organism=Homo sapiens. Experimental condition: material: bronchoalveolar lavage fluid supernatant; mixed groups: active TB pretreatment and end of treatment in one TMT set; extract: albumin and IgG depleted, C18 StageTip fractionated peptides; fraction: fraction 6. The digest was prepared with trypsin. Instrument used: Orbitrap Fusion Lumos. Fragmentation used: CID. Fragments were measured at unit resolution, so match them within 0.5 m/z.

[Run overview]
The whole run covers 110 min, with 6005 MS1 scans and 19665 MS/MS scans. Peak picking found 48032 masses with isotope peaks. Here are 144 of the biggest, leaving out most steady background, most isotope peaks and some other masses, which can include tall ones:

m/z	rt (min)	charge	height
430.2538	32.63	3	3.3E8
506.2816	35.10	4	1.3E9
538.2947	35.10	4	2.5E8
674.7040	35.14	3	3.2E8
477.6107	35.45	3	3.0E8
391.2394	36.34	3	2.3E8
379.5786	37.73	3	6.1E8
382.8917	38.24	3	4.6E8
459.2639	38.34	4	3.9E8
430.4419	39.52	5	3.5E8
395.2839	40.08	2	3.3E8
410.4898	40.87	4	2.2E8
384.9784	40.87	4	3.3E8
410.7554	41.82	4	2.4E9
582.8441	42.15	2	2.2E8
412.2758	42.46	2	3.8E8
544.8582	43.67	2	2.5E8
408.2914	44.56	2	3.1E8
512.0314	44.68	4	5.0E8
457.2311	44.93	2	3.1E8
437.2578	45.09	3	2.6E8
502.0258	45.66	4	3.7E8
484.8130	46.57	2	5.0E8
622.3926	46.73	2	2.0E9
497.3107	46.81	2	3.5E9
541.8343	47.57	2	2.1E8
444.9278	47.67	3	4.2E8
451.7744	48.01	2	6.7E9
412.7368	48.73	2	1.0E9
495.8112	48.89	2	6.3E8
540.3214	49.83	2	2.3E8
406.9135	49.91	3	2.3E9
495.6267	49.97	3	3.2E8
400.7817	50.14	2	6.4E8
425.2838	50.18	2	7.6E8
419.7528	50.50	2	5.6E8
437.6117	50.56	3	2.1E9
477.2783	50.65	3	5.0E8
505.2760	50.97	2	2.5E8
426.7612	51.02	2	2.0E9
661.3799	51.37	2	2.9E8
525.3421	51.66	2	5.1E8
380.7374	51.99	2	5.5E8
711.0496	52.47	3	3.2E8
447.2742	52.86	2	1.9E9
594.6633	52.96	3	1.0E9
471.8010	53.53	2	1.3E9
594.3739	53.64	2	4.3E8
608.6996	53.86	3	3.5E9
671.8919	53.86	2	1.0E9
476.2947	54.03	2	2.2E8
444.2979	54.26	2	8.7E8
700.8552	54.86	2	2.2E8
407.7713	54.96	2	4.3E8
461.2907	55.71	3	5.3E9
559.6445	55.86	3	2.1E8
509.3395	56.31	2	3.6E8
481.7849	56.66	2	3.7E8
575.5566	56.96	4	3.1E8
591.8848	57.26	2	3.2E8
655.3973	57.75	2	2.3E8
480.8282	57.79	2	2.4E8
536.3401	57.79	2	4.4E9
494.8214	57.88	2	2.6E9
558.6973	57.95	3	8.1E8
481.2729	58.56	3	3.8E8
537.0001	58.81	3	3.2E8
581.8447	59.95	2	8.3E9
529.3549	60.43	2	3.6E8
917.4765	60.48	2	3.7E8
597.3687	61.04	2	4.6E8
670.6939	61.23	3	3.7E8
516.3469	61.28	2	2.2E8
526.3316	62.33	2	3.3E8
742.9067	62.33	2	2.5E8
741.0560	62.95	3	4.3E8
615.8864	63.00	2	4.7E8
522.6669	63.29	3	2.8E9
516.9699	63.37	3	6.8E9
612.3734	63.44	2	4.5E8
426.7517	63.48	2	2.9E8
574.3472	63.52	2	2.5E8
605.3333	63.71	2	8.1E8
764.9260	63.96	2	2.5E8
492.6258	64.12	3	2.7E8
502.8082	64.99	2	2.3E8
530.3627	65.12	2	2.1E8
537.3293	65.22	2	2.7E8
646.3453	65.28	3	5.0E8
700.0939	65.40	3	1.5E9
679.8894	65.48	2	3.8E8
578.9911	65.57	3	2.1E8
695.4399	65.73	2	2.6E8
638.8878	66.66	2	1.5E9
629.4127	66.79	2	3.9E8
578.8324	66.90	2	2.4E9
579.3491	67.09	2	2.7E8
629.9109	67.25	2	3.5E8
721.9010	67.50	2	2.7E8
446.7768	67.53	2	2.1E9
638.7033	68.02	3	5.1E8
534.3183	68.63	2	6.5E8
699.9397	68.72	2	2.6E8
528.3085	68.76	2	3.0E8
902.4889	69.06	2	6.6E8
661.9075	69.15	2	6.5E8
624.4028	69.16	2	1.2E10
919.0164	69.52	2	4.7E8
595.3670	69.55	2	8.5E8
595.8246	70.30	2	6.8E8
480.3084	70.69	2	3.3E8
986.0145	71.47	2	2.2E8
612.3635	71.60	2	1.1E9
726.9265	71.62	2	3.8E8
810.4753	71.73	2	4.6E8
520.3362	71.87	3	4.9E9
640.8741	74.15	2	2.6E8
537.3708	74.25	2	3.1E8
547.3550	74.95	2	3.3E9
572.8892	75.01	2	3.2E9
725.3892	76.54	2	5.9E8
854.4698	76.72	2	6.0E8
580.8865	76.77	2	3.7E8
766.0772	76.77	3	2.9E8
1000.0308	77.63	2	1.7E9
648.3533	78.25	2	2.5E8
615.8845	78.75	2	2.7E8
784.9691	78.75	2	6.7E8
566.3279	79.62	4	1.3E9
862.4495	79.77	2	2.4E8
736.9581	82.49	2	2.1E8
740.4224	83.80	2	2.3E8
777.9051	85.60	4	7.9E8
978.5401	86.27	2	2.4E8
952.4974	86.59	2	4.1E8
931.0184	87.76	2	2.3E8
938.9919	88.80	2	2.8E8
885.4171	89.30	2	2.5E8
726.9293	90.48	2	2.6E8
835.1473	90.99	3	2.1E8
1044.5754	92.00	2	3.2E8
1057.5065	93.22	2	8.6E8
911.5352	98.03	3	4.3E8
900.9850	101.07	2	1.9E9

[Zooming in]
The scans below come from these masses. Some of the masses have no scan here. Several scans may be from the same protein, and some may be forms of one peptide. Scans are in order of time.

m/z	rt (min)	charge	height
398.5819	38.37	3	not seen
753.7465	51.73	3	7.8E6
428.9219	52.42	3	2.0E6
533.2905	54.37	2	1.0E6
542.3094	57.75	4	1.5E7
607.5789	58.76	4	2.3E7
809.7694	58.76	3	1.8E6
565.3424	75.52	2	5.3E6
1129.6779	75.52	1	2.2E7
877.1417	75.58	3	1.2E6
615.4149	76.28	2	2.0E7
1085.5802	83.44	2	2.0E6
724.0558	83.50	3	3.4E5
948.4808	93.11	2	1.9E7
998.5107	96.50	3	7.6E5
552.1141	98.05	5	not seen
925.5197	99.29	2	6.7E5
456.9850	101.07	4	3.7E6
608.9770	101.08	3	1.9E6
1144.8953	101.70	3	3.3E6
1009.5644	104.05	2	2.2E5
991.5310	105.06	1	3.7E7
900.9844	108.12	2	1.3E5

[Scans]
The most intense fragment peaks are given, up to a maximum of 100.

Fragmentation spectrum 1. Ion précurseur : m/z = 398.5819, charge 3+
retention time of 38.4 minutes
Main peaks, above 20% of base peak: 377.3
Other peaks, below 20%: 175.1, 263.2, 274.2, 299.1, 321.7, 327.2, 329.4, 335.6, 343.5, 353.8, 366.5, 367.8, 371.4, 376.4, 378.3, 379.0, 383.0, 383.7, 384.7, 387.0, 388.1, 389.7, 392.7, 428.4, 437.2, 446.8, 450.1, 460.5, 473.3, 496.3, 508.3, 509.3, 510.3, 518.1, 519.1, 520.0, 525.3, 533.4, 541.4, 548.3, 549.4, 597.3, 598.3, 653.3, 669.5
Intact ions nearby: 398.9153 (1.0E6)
Assignments:
274.2  y_2
388.1  y_3
525.3  y_4
263.2  y_4++
653.3  y_6
327.2  y_6++
329.4  b_1
428.4  b_2
598.3  b_4
669.5  b_5
460.5  b_7++
510.3  b_8++
Potential peptides:
1) (+229.16)-VVLGAHNVR [99%]

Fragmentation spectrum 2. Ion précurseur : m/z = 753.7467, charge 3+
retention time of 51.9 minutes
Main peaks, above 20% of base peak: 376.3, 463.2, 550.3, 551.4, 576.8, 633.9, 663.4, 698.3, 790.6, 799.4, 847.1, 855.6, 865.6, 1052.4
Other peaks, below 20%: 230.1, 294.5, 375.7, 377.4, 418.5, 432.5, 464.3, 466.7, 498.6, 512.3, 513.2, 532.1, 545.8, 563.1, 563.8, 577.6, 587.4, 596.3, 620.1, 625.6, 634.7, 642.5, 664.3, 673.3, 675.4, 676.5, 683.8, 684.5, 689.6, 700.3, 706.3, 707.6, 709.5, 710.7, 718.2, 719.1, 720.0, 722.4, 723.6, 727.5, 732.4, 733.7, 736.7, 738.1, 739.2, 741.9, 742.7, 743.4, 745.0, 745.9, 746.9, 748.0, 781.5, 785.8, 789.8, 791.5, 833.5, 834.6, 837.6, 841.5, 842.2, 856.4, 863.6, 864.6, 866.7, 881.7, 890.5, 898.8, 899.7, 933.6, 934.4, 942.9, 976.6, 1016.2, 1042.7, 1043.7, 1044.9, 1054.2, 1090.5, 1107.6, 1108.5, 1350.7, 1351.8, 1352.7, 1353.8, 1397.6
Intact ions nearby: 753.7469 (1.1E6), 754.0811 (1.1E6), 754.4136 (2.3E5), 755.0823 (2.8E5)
Assignments:
376.3  y_1
463.2  y_2
550.3  y_3
663.4  y_4
865.6  y_6
1107.6  y_8
587.4  b_1
863.6  b_3
432.5  b_3++
512.3  b_4++
576.8  b_5++
633.9  b_6++
799.4  b_9++
855.6  b_10++
1090.5  y_8-NH3
732.4  b_2-H2O or y_5-H2O
377.4  y_1 isotope
464.3  y_2 isotope
551.4  y_3 isotope
664.3  y_4 isotope
866.7  y_6 isotope
1108.5  y_8 isotope
Potential peptides:
1) (+229.16)-K(+229.16)YIC(+57.02)ENQDSISSK(+229.16) [99%]

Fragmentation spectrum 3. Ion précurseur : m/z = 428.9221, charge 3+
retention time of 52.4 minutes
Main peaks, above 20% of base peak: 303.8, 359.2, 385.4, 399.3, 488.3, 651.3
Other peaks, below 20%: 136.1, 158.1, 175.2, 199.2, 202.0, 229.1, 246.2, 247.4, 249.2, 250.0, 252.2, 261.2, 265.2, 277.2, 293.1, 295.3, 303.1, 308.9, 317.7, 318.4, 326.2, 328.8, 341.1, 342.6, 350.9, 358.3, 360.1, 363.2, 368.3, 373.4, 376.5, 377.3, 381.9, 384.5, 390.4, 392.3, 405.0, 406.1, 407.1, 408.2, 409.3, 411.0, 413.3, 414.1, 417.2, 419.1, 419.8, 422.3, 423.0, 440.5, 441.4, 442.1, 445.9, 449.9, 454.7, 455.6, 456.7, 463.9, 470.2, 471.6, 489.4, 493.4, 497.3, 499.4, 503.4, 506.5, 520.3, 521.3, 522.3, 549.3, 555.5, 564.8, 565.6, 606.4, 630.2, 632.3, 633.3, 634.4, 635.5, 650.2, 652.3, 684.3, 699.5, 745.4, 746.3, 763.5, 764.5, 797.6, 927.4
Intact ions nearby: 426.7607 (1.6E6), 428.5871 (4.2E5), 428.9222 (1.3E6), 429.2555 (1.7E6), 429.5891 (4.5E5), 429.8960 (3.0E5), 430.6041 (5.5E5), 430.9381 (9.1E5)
Assignments:
175.2  y_1
246.2  y_2
359.2  y_3
488.3  y_4
651.3  y_5
326.2  y_5++
521.3  b_2
261.2  b_2++
634.4  b_3
399.3  b_4++
463.9  b_5++
520.3  b_6++
470.2  y_4-H2O
252.2  b_2-H2O++
493.4  a_2
317.7  b_3++ or y_5-NH3++
423.0  precursor-H2O+++
136.1  immonium Y
360.1  y_3 isotope
489.4  y_4 isotope
522.3  b_2 isotope
635.5  b_3 isotope
652.3  y_5 isotope
Potential peptides:
1) K(+229.16)YLYEIAR [70%]
2) (+229.16)-KYLYEIAR [25%]

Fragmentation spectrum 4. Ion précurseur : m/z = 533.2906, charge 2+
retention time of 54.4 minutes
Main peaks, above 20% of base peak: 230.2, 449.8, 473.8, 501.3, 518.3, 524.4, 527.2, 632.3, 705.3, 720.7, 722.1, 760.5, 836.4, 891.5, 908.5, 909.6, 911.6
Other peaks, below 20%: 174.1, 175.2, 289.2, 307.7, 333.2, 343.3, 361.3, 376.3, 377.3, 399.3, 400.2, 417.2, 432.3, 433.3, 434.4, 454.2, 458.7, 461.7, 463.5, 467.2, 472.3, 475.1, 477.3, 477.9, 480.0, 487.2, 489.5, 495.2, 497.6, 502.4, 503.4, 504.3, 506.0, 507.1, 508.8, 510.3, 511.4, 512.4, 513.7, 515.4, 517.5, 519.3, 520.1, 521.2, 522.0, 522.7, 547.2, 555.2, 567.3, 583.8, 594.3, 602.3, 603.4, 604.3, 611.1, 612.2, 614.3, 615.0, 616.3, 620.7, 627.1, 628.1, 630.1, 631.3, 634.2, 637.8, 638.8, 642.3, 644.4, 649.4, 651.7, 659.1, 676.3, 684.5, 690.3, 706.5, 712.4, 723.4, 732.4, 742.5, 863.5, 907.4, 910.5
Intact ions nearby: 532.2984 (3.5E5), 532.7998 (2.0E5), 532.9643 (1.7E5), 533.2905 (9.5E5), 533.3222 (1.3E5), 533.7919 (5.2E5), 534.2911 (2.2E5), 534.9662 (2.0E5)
Assignments:
175.2  y_1
547.2  y_4
634.2  y_5
705.3  y_6
361.3  b_1
432.3  b_2
632.3  b_4
760.5  b_5
891.5  b_6
289.2  y_2-NH3
417.2  y_3-NH3
501.3  b_3-H2O
614.3  b_4-H2O
742.5  b_5-H2O
333.2  a_1
524.4  precursor-H2O++
433.3  b_2 isotope
502.4  b_3-H2O isotope
706.5  y_6 isotope
Potential peptides:
1) (+229.16)-MASLQMR [99%]

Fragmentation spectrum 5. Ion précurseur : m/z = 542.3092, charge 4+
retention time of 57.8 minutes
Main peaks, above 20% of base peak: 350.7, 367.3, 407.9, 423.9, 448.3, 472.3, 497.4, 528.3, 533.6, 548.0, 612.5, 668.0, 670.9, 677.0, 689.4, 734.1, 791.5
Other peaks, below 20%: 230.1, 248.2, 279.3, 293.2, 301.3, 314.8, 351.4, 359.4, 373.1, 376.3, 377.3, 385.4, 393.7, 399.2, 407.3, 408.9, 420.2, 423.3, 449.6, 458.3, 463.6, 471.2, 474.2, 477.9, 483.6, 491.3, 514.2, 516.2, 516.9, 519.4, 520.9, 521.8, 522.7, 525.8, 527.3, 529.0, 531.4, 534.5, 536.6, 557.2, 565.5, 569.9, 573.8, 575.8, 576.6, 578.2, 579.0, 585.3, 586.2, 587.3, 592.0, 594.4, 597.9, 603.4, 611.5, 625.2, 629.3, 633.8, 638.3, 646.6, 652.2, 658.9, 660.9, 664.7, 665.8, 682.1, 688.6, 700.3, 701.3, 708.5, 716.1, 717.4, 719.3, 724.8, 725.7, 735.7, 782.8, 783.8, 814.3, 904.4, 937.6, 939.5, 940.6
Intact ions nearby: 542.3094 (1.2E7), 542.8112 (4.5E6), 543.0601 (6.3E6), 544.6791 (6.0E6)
Assignments:
376.3  y_1
367.3  y_2++
423.9  y_3++
497.4  y_4++
548.0  y_5++
612.5  y_6++
677.0  y_7++
734.1  y_8++
791.5  y_9++
301.3  b_1
448.3  b_2
585.3  b_3
293.2  b_3++
700.3  b_4
350.7  b_4++
814.3  b_5
407.9  b_5++
472.3  b_6++
587.3  b_8++
578.2  b_8-H2O++
377.3  y_1 isotope
586.2  b_3 isotope
701.3  b_4 isotope
Potential peptides:
1) (+229.16)-AFHDNEETFLK(+229.16)K(+229.16) [99%]

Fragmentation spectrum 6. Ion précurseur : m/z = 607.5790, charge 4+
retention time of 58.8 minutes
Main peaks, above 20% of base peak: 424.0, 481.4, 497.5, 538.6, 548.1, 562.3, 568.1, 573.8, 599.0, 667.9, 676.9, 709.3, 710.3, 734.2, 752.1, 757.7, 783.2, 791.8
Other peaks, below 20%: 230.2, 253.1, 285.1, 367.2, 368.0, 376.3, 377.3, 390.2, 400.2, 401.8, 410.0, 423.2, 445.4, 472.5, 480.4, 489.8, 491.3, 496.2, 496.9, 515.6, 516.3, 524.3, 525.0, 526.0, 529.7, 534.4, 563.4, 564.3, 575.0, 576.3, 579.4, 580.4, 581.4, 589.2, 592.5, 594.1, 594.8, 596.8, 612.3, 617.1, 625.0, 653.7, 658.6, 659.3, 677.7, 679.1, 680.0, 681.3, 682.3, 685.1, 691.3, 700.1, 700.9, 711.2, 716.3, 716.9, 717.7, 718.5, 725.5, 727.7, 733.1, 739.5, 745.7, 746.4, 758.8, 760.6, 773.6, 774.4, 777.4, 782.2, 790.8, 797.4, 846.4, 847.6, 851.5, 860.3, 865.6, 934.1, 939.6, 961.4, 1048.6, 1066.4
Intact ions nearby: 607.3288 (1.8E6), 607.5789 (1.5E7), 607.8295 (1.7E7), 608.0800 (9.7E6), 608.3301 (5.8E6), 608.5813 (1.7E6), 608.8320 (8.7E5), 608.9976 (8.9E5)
Relative to scan 5, the neutral mass is about 261.08 Da heavier. Shared peaks include that scan's y_1, y_4++, y_5++, y_7++ and y_8++. Shifted by that mass, divided by the ion's charge: that scan's b_1 to 562.3 (b_3 here), b_2 to 709.3 (b_4 here), b_3 to 846.4 (b_5 here), b_4 to 961.4 (b_6 here), b_4++ to 481.4 (b_6++ here).
Assignments:
376.3  y_1
497.5  y_4++
548.1  y_5++
676.9  y_7++
734.2  y_8++
860.3  y_10++
573.8  y_10+++
491.3  b_2
562.3  b_3
709.3  b_4
846.4  b_5
961.4  b_6
481.4  b_6++
538.6  b_7++
594.1  b_8-H2O++
424.0  b_5++ or y_3++
791.8  y_9++ or b_11++
377.3  y_1 isotope
563.4  b_3 isotope
710.3  b_4 isotope
Potential peptides:
1) (+229.16)-C(+57.02)TAFHDNEETFLK(+229.16)K(+229.16) [99%]

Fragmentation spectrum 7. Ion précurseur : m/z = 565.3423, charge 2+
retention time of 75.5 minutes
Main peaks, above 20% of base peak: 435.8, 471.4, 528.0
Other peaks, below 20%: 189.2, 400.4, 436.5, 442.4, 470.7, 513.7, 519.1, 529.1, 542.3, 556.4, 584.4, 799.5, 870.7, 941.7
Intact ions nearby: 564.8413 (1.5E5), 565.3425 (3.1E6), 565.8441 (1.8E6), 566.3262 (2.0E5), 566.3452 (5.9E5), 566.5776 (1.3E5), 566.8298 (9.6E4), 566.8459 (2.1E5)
Assignments:
189.2  y_2
584.4  b_4
799.5  b_6
870.7  b_7
941.7  b_8
Potential peptides:
1) (+229.16)-LVAASQAALG [99%]

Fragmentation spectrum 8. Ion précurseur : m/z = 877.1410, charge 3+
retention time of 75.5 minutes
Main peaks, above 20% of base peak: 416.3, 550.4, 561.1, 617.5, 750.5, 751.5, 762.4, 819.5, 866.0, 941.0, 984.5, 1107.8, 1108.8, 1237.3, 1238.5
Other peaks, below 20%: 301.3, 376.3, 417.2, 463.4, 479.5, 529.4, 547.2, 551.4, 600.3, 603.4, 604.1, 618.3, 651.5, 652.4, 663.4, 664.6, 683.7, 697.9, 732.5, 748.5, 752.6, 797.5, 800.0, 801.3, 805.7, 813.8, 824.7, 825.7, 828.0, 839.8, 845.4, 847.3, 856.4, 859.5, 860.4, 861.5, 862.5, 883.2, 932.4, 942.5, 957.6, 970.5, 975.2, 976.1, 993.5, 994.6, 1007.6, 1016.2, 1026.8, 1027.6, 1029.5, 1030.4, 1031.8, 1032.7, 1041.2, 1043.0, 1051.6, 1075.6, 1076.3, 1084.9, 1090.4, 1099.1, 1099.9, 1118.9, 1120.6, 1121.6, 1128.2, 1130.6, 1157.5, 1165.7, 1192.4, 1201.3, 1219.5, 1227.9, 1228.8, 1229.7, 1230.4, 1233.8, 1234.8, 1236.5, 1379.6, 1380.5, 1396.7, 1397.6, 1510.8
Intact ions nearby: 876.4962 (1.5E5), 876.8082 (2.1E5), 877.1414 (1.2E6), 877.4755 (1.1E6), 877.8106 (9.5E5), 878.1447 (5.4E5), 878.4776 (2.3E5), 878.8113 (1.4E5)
Relative to scan 2, the neutral mass is about 370.18 Da heavier. Recurring here: scan 2's y_1, y_2, y_3 and y_4. Moved by the same mass, divided by the ion's charge: that scan's b_1 to 957.6 (b_5 here), b_3 to 1233.8 (b_7 here), b_3++ to 617.5 (b_7++ here), b_4++ to 697.9 (b_8++ here), b_5++ to 762.4 (b_9++ here).
Assignments:
376.3  y_1
463.4  y_2
550.4  y_3
663.4  y_4
750.5  y_5
993.5  y_7
1236.5  y_9
1396.7  y_10
301.3  b_1
416.3  b_2
529.4  b_3
600.3  b_4
957.6  b_5
479.5  b_5++
1120.6  b_6
561.1  b_6++
1233.8  b_7
617.5  b_7++
697.9  b_8++
762.4  b_9++
883.2  b_11++
732.5  y_5-H2O
828.0  y_12-H2O++
975.2  b_13-H2O++
1031.8  b_14-H2O++
1107.8  y_15++ or y_8
417.2  b_2 isotope
551.4  y_3 isotope
664.6  y_4 isotope
751.5  y_5 isotope
994.6  y_7 isotope
1121.6  b_6 isotope
1234.8  b_7 isotope
1397.6  y_10 isotope
Potential peptides:
1) (+229.16)-ADLAK(+229.16)YIC(+57.02)ENQDSISSK(+229.16) [99%]

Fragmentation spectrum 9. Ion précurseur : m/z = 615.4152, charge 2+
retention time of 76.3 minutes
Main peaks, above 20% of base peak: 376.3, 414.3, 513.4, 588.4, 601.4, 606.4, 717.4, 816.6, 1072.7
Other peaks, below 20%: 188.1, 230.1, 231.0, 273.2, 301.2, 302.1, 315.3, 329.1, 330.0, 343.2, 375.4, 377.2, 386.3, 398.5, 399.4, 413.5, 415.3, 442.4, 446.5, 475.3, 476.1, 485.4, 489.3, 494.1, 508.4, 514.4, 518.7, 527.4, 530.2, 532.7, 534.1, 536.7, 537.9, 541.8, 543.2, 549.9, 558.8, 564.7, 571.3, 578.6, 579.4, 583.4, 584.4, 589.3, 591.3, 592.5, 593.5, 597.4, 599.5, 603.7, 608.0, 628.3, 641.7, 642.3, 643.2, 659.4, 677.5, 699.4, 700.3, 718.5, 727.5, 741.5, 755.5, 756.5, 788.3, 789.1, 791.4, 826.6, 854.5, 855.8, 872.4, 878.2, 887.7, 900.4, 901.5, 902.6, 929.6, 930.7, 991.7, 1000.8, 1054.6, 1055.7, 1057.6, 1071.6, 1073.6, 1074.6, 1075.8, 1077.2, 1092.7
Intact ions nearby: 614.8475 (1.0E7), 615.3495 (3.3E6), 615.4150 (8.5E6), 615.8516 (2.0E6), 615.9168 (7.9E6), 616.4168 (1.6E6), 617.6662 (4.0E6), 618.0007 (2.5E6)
Assignments:
376.3  y_1
475.3  y_2
588.4  y_3
717.4  y_4
816.6  y_5
929.6  y_6
301.2  b_1
414.3  b_2
513.4  b_3
642.3  b_4
755.5  b_5
854.5  b_6
571.3  y_3-NH3
699.4  y_4-H2O
273.2  a_1
386.3  a_2
485.4  a_3
826.6  a_6
606.4  precursor-H2O++
377.2  y_1 isotope
415.3  b_2 isotope
476.1  y_2 isotope
514.4  b_3 isotope
589.3  y_3 isotope
643.2  b_4 isotope
700.3  y_4-H2O isotope
718.5  y_4 isotope
756.5  b_5 isotope
930.7  y_6 isotope
Potential peptides:
1) (+229.16)-ALVELVK(+229.16) [99%]

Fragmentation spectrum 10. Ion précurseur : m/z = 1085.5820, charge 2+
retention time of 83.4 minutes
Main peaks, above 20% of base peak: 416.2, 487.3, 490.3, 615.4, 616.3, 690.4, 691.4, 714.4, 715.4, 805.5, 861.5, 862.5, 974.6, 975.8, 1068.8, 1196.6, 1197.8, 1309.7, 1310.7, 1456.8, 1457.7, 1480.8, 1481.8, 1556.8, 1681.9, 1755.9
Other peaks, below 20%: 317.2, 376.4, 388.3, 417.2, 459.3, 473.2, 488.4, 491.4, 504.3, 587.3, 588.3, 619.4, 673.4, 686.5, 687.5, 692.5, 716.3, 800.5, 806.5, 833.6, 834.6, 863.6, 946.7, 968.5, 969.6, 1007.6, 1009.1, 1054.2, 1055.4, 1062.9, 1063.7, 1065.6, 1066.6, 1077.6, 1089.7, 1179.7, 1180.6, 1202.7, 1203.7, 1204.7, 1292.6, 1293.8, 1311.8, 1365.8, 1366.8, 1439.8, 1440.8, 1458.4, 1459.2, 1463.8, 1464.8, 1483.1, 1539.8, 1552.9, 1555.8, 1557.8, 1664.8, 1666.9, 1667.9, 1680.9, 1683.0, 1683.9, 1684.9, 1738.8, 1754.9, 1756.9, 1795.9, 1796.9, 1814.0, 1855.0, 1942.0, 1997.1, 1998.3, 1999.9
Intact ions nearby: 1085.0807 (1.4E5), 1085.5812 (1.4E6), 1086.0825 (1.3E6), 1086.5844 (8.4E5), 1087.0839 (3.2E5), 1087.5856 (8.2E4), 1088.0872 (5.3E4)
Assignments:
376.4  y_1
490.3  y_2
619.4  y_3
690.4  y_4
805.5  y_5
968.5  y_6
1196.6  y_8
1309.7  y_9
1456.8  y_10
1555.8  y_11
1683.9  y_12
1754.9  y_13
317.2  b_1
416.2  b_2
487.3  b_3
615.4  b_4
714.4  b_5
861.5  b_6
974.6  b_7
1202.7  b_9
1365.8  b_10
1480.8  b_11
1680.9  b_13
473.2  y_2-NH3
673.4  y_4-NH3
1065.6  y_7-NH3
1179.7  y_8-NH3
1292.6  y_9-NH3
1439.8  y_10-NH3
1666.9  y_12-NH3
1463.8  b_11-NH3
388.3  a_2
459.3  a_3
587.3  a_4
686.5  a_5
946.7  a_7
417.2  b_2 isotope
488.4  b_3 isotope
491.4  y_2 isotope
616.3  b_4 isotope
691.4  y_4 isotope
715.4  b_5 isotope
806.5  y_5 isotope
1180.6  y_8-NH3 isotope
Potential peptides:
1) (+229.16)-SVAQVFLNNYDAENK(+229.16) [99%]

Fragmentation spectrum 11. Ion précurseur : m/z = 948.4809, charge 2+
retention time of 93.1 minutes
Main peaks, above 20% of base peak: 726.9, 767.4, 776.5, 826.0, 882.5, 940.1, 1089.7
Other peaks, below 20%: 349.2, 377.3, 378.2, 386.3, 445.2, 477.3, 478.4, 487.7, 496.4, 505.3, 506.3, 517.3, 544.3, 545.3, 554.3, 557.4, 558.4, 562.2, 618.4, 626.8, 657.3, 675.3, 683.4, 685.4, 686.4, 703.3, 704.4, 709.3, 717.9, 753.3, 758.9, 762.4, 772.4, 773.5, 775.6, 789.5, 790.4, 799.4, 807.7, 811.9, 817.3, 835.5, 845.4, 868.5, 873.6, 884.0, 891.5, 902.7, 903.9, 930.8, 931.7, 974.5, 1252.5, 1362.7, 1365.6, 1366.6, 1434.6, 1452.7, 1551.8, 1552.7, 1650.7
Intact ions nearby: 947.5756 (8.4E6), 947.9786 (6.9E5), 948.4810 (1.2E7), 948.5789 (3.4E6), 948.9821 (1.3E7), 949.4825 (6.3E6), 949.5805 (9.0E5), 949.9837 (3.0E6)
Assignments:
807.7  y_7
974.5  b_6
1089.7  b_7
545.3  b_7++
626.8  b_8++
1365.6  b_9
683.4  b_9++
1452.7  b_10
726.9  b_10++
1551.8  b_11
776.5  b_11++
1650.7  b_12
826.0  b_12++
882.5  b_13++
789.5  y_7-H2O
790.4  y_7-NH3
717.9  b_10-H2O++
767.4  b_11-H2O++
817.3  a_5
1366.6  b_9 isotope
1552.7  b_11 isotope
Potential peptides:
1) (+229.16)-RMPC(+57.02)AEDYLSVVLN [99%]

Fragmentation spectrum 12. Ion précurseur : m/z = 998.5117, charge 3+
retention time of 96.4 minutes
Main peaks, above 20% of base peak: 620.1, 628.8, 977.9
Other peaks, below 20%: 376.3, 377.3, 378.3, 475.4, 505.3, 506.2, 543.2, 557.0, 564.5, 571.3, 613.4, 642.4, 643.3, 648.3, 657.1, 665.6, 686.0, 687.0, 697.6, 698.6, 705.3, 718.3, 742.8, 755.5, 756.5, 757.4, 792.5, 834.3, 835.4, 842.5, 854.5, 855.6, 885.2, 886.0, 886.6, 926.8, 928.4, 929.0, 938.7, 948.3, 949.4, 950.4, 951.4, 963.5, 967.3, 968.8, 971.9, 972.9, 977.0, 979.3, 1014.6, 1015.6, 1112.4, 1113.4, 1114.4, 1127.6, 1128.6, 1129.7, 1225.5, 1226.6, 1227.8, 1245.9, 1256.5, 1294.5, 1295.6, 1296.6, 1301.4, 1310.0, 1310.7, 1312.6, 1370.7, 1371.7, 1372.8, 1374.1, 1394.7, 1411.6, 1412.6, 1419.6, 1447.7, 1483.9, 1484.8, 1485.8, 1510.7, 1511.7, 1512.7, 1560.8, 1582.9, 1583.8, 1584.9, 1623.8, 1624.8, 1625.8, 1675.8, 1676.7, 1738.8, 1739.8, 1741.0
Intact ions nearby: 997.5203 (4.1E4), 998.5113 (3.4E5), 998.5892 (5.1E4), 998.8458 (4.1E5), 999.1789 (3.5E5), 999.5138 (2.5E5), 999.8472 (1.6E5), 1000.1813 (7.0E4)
Assignments:
376.3  y_1
505.3  y_2
642.4  y_3
755.5  y_4
854.5  y_5
1014.6  y_6
1127.6  y_7
1370.7  y_9
686.0  y_9++
1483.9  y_10
1582.9  y_11
377.3  b_1
834.3  b_5
949.4  b_6
1112.4  b_7
557.0  b_7++
1225.5  b_8
1312.6  b_9
1411.6  b_10
1510.7  b_11
1623.8  b_12
1738.8  b_13
1310.0  b_20++
1294.5  b_9-H2O
506.2  y_2 isotope
643.3  y_3 isotope
756.5  y_4 isotope
1015.6  y_6 isotope
Potential peptides:
1) (+229.16)-M(+15.99)PC(+57.02)AEDYLSVVLN(+0.98)QLC(+57.02)VLHEK(+229.16) [80%]
2) (+229.16)-M(+15.99)PC(+57.02)AEDYLSVVLNQ(+0.98)LC(+57.02)VLHEK(+229.16) [20%]

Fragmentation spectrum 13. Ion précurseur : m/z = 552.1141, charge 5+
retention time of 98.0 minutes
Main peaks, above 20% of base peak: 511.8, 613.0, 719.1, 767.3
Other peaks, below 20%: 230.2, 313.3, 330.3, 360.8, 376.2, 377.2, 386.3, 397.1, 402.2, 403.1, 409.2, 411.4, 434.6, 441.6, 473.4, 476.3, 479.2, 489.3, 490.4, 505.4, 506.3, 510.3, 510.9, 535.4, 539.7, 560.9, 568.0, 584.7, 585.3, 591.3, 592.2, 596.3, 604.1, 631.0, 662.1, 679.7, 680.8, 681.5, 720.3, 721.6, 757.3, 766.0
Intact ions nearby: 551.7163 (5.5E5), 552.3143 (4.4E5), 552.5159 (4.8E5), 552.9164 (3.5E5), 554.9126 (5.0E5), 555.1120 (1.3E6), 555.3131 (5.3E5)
Assignments:
376.2  y_1
489.3  y_2
662.1  y_9++
591.3  b_3
767.3  b_9++ or y_11++
377.2  y_1 isotope
490.4  y_2 isotope
592.2  b_3 isotope
Potential peptides:
1) (+229.16)-VFDEFK(+229.16)PLVEEPQNLIK(+229.16) + an aluminium ion in place of three protons (+23.958 Da) (site open) [90%]

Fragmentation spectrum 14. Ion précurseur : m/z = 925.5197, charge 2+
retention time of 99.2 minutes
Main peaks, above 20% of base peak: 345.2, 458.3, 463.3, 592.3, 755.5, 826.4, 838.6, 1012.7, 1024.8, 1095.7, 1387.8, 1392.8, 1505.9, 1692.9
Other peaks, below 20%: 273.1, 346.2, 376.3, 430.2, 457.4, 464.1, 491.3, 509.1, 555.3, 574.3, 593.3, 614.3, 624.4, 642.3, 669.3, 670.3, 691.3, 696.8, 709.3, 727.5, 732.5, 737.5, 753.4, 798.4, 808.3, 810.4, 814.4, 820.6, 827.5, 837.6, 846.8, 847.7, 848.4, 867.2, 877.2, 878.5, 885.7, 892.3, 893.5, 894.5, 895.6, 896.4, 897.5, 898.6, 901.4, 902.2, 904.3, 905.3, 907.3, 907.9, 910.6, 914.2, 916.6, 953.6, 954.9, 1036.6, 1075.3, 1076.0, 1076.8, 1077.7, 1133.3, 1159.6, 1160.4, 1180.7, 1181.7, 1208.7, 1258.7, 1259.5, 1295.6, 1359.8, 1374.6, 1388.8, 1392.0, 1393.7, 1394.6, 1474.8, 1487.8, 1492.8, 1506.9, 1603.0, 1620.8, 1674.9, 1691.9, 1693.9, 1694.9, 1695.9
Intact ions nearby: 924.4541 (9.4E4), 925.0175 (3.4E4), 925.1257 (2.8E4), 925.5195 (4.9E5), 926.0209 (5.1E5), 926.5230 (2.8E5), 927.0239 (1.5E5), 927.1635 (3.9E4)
Assignments:
376.3  y_1
463.3  y_2
592.3  y_3
691.3  y_4
838.6  y_5
953.6  y_6
1024.8  y_7
1095.7  y_8
1208.7  y_9
1295.6  y_10
1392.8  y_11
1505.9  y_12
753.4  y_12++
345.2  b_1
458.3  b_2
555.3  b_3
642.3  b_4
755.5  b_5
826.4  b_6
897.5  b_7
1012.7  b_8
1159.6  b_9
1258.7  b_10
1387.8  b_11
1474.8  b_12
574.3  y_3-H2O
820.6  y_5-H2O
1487.8  y_12-H2O
624.4  b_4-H2O
737.5  b_5-H2O
430.2  a_2
614.3  a_4
727.5  a_5
916.6  precursor-H2O++
464.1  y_2 isotope
593.3  y_3 isotope
827.5  b_6 isotope
898.6  b_7 isotope
1388.8  b_11 isotope
1393.7  y_11 isotope
1506.9  y_12 isotope
Potential peptides:
1) (+229.16)-DLPSLAADFVESK(+229.16) [99%]

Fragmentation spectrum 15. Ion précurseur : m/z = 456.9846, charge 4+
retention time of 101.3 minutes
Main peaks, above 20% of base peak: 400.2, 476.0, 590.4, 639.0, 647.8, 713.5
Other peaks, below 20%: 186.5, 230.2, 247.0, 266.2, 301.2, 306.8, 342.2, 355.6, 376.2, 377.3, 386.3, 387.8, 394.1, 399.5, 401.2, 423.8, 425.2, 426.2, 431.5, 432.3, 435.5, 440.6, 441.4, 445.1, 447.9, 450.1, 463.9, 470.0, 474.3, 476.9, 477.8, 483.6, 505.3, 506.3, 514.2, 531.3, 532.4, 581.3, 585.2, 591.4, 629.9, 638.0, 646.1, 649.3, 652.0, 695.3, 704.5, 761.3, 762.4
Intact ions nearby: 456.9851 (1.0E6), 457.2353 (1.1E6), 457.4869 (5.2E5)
Assignments:
376.2  y_1
423.8  y_5++
647.8  y_9++
713.5  y_10++
301.2  b_1
400.2  b_2
531.3  b_3
761.3  b_5
581.3  y_8-H2O++
639.0  y_9-H2O++
704.5  y_10-H2O++
590.4  y_8++ or b_9-H2O++
377.3  y_1 isotope
401.2  b_2 isotope
532.4  b_3 isotope
762.4  b_5 isotope
Potential peptides:
1) (+229.16)-AVMDDFAAFVEK(+229.16) plus an aluminium ion in place of three protons (+23.958 Da), site not determined [90%]

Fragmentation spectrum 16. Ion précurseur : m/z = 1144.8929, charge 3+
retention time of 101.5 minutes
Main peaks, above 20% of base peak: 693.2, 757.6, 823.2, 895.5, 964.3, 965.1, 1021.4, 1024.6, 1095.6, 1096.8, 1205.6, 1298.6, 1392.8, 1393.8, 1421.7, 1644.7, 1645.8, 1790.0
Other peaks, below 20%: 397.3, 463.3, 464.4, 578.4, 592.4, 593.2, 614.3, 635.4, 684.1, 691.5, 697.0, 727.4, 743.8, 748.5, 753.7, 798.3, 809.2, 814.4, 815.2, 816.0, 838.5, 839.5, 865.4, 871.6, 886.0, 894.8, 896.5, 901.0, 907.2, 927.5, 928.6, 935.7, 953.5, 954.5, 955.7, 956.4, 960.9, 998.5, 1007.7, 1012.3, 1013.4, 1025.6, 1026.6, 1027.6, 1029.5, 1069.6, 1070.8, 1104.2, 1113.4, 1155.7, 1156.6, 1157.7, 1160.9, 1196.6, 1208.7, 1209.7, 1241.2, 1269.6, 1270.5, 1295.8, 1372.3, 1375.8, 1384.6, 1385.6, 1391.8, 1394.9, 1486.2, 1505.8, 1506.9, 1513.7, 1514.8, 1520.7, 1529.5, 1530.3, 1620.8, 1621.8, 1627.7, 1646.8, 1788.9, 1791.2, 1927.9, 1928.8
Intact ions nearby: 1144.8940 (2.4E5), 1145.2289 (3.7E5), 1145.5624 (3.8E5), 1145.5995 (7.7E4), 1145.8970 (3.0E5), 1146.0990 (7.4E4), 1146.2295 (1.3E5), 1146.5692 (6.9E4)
Relative to scan 14, this peptide measures about 1582.63 Da heavier. The peaks in common include that scan's y_5, y_6, y_7, y_8, y_9, y_10, y_11 and y_12. Shifted by that mass: scan 14's b_1 to 1927.9 (b_15 here).
Assignments:
463.3  y_2
592.4  y_3
691.5  y_4
838.5  y_5
953.5  y_6
1024.6  y_7
1095.6  y_8
1208.7  y_9
1295.8  y_10
1392.8  y_11
697.0  y_11++
1505.8  y_12
1620.8  y_13
1788.9  y_15
894.8  y_15++
960.9  y_16++
614.3  b_3
727.4  b_4
798.3  b_5
927.5  b_6
464.4  b_6++
1026.6  b_7
1155.7  b_8
578.4  b_8++
1269.6  b_9
635.4  b_9++
1384.6  b_10
693.2  b_10++
1513.7  b_11
757.6  b_11++
1644.7  b_12
823.2  b_12++
871.6  b_13++
907.2  b_14++
1927.9  b_15
964.3  b_15++
1021.4  b_16++
1069.6  b_17++
1298.6  b_22++
1375.8  y_11-NH3
886.0  y_15-H2O++
1627.7  b_12-NH3
998.5  a_7
593.2  y_3 isotope
839.5  y_5 isotope
928.6  b_6 isotope
954.5  y_6 isotope
1025.6  y_7 isotope
1027.6  b_7 isotope
1156.6  b_8 isotope
1209.7  y_9 isotope
1270.5  b_9 isotope
1393.8  y_11 isotope
1506.9  y_12 isotope
1514.8  b_11 isotope
1645.8  b_12 isotope
1790.0  y_15 isotope
Potential peptides:
1) (+229.16)-SHC(+57.02)IAEVENDEMPADLPSLAADFVESK(+229.16) [99%]

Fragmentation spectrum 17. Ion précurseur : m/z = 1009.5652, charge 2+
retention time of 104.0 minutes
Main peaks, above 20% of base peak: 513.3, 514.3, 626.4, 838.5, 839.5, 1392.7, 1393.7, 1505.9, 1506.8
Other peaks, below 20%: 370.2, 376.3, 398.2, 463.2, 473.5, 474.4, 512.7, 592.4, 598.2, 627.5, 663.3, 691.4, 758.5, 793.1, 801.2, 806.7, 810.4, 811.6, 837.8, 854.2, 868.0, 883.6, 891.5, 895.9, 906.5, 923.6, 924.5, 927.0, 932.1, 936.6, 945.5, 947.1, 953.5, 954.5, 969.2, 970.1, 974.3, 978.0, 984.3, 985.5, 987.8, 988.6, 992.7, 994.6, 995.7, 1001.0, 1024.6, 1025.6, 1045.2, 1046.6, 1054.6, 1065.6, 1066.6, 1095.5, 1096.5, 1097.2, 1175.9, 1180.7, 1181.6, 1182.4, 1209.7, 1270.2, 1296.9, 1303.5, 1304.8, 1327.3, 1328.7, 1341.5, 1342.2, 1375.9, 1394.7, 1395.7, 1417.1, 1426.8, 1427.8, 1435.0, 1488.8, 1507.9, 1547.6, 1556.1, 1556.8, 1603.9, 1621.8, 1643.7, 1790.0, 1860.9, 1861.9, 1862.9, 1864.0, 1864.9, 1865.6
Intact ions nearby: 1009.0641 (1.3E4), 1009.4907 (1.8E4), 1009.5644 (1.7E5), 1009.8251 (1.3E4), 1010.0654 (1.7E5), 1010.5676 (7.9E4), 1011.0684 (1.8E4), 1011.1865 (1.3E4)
Compared with scan 14, this peptide measures about 168.09 Da heavier. The peaks in common include that scan's y_3, y_4, y_5, y_6, y_7, y_8, y_11 and y_12. Shifted by that mass: that scan's b_1 to 513.3 (b_3 here), b_2 to 626.4 (b_4 here), b_4 to 810.4 (b_6 here), b_5 to 923.6 (b_7 here), b_6 to 994.6 (b_8 here).
Assignments:
376.3  y_1
463.2  y_2
592.4  y_3
691.4  y_4
838.5  y_5
953.5  y_6
1024.6  y_7
1095.5  y_8
1392.7  y_11
1505.9  y_12
398.2  b_2
513.3  b_3
626.4  b_4
810.4  b_6
923.6  b_7
994.6  b_8
1065.6  b_9
1180.7  b_10
1426.8  b_12
1488.8  y_12-NH3
1603.9  y_13-NH3
514.3  b_3 isotope
811.6  b_6 isotope
924.5  b_7 isotope
1066.6  b_9 isotope
Potential peptides:
1) (+229.16)-PADLPSLAADFVESK(+229.16) [99%]

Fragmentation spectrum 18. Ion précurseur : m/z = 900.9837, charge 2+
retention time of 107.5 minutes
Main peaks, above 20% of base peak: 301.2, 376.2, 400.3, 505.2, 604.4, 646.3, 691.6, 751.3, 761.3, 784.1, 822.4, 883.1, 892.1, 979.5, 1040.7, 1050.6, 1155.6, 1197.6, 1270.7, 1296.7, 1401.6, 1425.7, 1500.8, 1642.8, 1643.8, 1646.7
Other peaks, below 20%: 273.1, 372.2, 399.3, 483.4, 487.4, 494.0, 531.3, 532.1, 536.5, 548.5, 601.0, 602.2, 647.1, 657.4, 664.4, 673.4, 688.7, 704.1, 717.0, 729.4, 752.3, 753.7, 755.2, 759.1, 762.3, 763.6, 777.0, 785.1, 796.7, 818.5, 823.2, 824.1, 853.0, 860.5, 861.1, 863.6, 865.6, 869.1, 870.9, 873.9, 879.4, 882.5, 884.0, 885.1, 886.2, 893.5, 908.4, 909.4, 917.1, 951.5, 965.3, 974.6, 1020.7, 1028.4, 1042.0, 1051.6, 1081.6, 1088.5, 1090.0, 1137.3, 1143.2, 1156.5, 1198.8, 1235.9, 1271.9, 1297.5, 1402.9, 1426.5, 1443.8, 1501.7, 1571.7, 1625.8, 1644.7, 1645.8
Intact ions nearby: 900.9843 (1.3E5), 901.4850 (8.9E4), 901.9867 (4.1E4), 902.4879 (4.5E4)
Against scan 15, the neutral mass is about 23.96 Da lighter. The peaks in common include that scan's b_1, b_2, b_3, b_5 and y_1.
Assignments:
376.2  y_1
505.2  y_2
604.4  y_3
751.3  y_4
822.4  y_5
893.5  y_6
1040.7  y_7
1155.6  y_8
1270.7  y_9
1401.6  y_10
1500.8  y_11
301.2  b_1
400.3  b_2
531.3  b_3
646.3  b_4
761.3  b_5
908.4  b_6
979.5  b_7
1050.6  b_8
1197.6  b_9
1296.7  b_10
1425.7  b_11
487.4  y_2-H2O
273.1  a_1
372.2  a_2
951.5  a_7
892.1  precursor-H2O++
532.1  b_3 isotope
647.1  b_4 isotope
752.3  y_4 isotope
762.3  b_5 isotope
823.2  y_5 isotope
909.4  b_6 isotope
1051.6  b_8 isotope
1156.5  y_8 isotope
1271.9  y_9 isotope
1297.5  b_10 isotope
1426.5  b_11 isotope
1501.7  y_11 isotope
Potential peptides:
1) (+229.16)-AVMDDFAAFVEK(+229.16) [99%]

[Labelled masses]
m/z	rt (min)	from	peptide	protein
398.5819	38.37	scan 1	(+229.16)-VVLGAHNVR	PRTN3
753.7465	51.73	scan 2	(+229.16)-K(+229.16)YIC(+57.02)ENQDSISSK(+229.16)	ALB
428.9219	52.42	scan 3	K(+229.16)YLYEIAR (site uncertain)	ALB
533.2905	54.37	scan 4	(+229.16)-MASLQMR	PRTN3
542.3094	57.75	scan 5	(+229.16)-AFHDNEETFLK(+229.16)K(+229.16)	ALB
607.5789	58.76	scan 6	(+229.16)-C(+57.02)TAFHDNEETFLK(+229.16)K(+229.16)	ALB
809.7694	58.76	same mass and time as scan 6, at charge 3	(+229.16)-C(+57.02)TAFHDNEETFLK(+229.16)K(+229.16)	ALB
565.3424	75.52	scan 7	(+229.16)-LVAASQAALG	ALB
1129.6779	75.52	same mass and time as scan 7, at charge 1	(+229.16)-LVAASQAALG	ALB
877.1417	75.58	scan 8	(+229.16)-ADLAK(+229.16)YIC(+57.02)ENQDSISSK(+229.16)	ALB
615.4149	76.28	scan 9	(+229.16)-ALVELVK(+229.16)	ALB
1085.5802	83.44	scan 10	(+229.16)-SVAQVFLNNYDAENK(+229.16)	PRTN3
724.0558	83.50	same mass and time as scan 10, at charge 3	(+229.16)-SVAQVFLNNYDAENK(+229.16)	PRTN3
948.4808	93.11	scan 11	(+229.16)-RMPC(+57.02)AEDYLSVVLN	ALB
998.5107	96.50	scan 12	(+229.16)-M(+15.99)PC(+57.02)AEDYLSVVLN(+0.98)QLC(+57.02)VLHEK(+229.16) (site uncertain)	ALB
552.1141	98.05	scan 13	(+229.16)-VFDEFK(+229.16)PLVEEPQNLIK(+229.16), carrying an aluminium ion in place of three protons (+23.958 Da) at an undetermined site	ALB
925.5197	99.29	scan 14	(+229.16)-DLPSLAADFVESK(+229.16)	ALB
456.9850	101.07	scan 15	(+229.16)-AVMDDFAAFVEK(+229.16) + an aluminium ion in place of three protons (+23.958 Da) (site open)	ALB
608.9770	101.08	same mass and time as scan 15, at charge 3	(+229.16)-AVMDDFAAFVEK(+229.16) and an aluminium ion in place of three protons (+23.958 Da), position not fixed by the fragments	ALB
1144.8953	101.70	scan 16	(+229.16)-SHC(+57.02)IAEVENDEMPADLPSLAADFVESK(+229.16)	ALB
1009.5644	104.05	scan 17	(+229.16)-PADLPSLAADFVESK(+229.16)	ALB
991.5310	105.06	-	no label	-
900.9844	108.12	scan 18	(+229.16)-AVMDDFAAFVEK(+229.16)	ALB

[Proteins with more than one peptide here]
- Scans 1, 4 and 10: 3 peptides of Myeloblastin (PRTN3, P24158). These scans cover residues 42-48, 83-91 and 101-115 of its 256 residues.
- Scans 2, 3, 5, 6, 7, 8, 9, 11, 12, 13, 14, 15, 16, 17 and 18: 14 peptides of Albumin (ALB, P02768). These scans cover residues 148-168, 282-298, 311-337, 397-413, 469-490, 552-558, 570-581 and 599-608 of its 609 residues.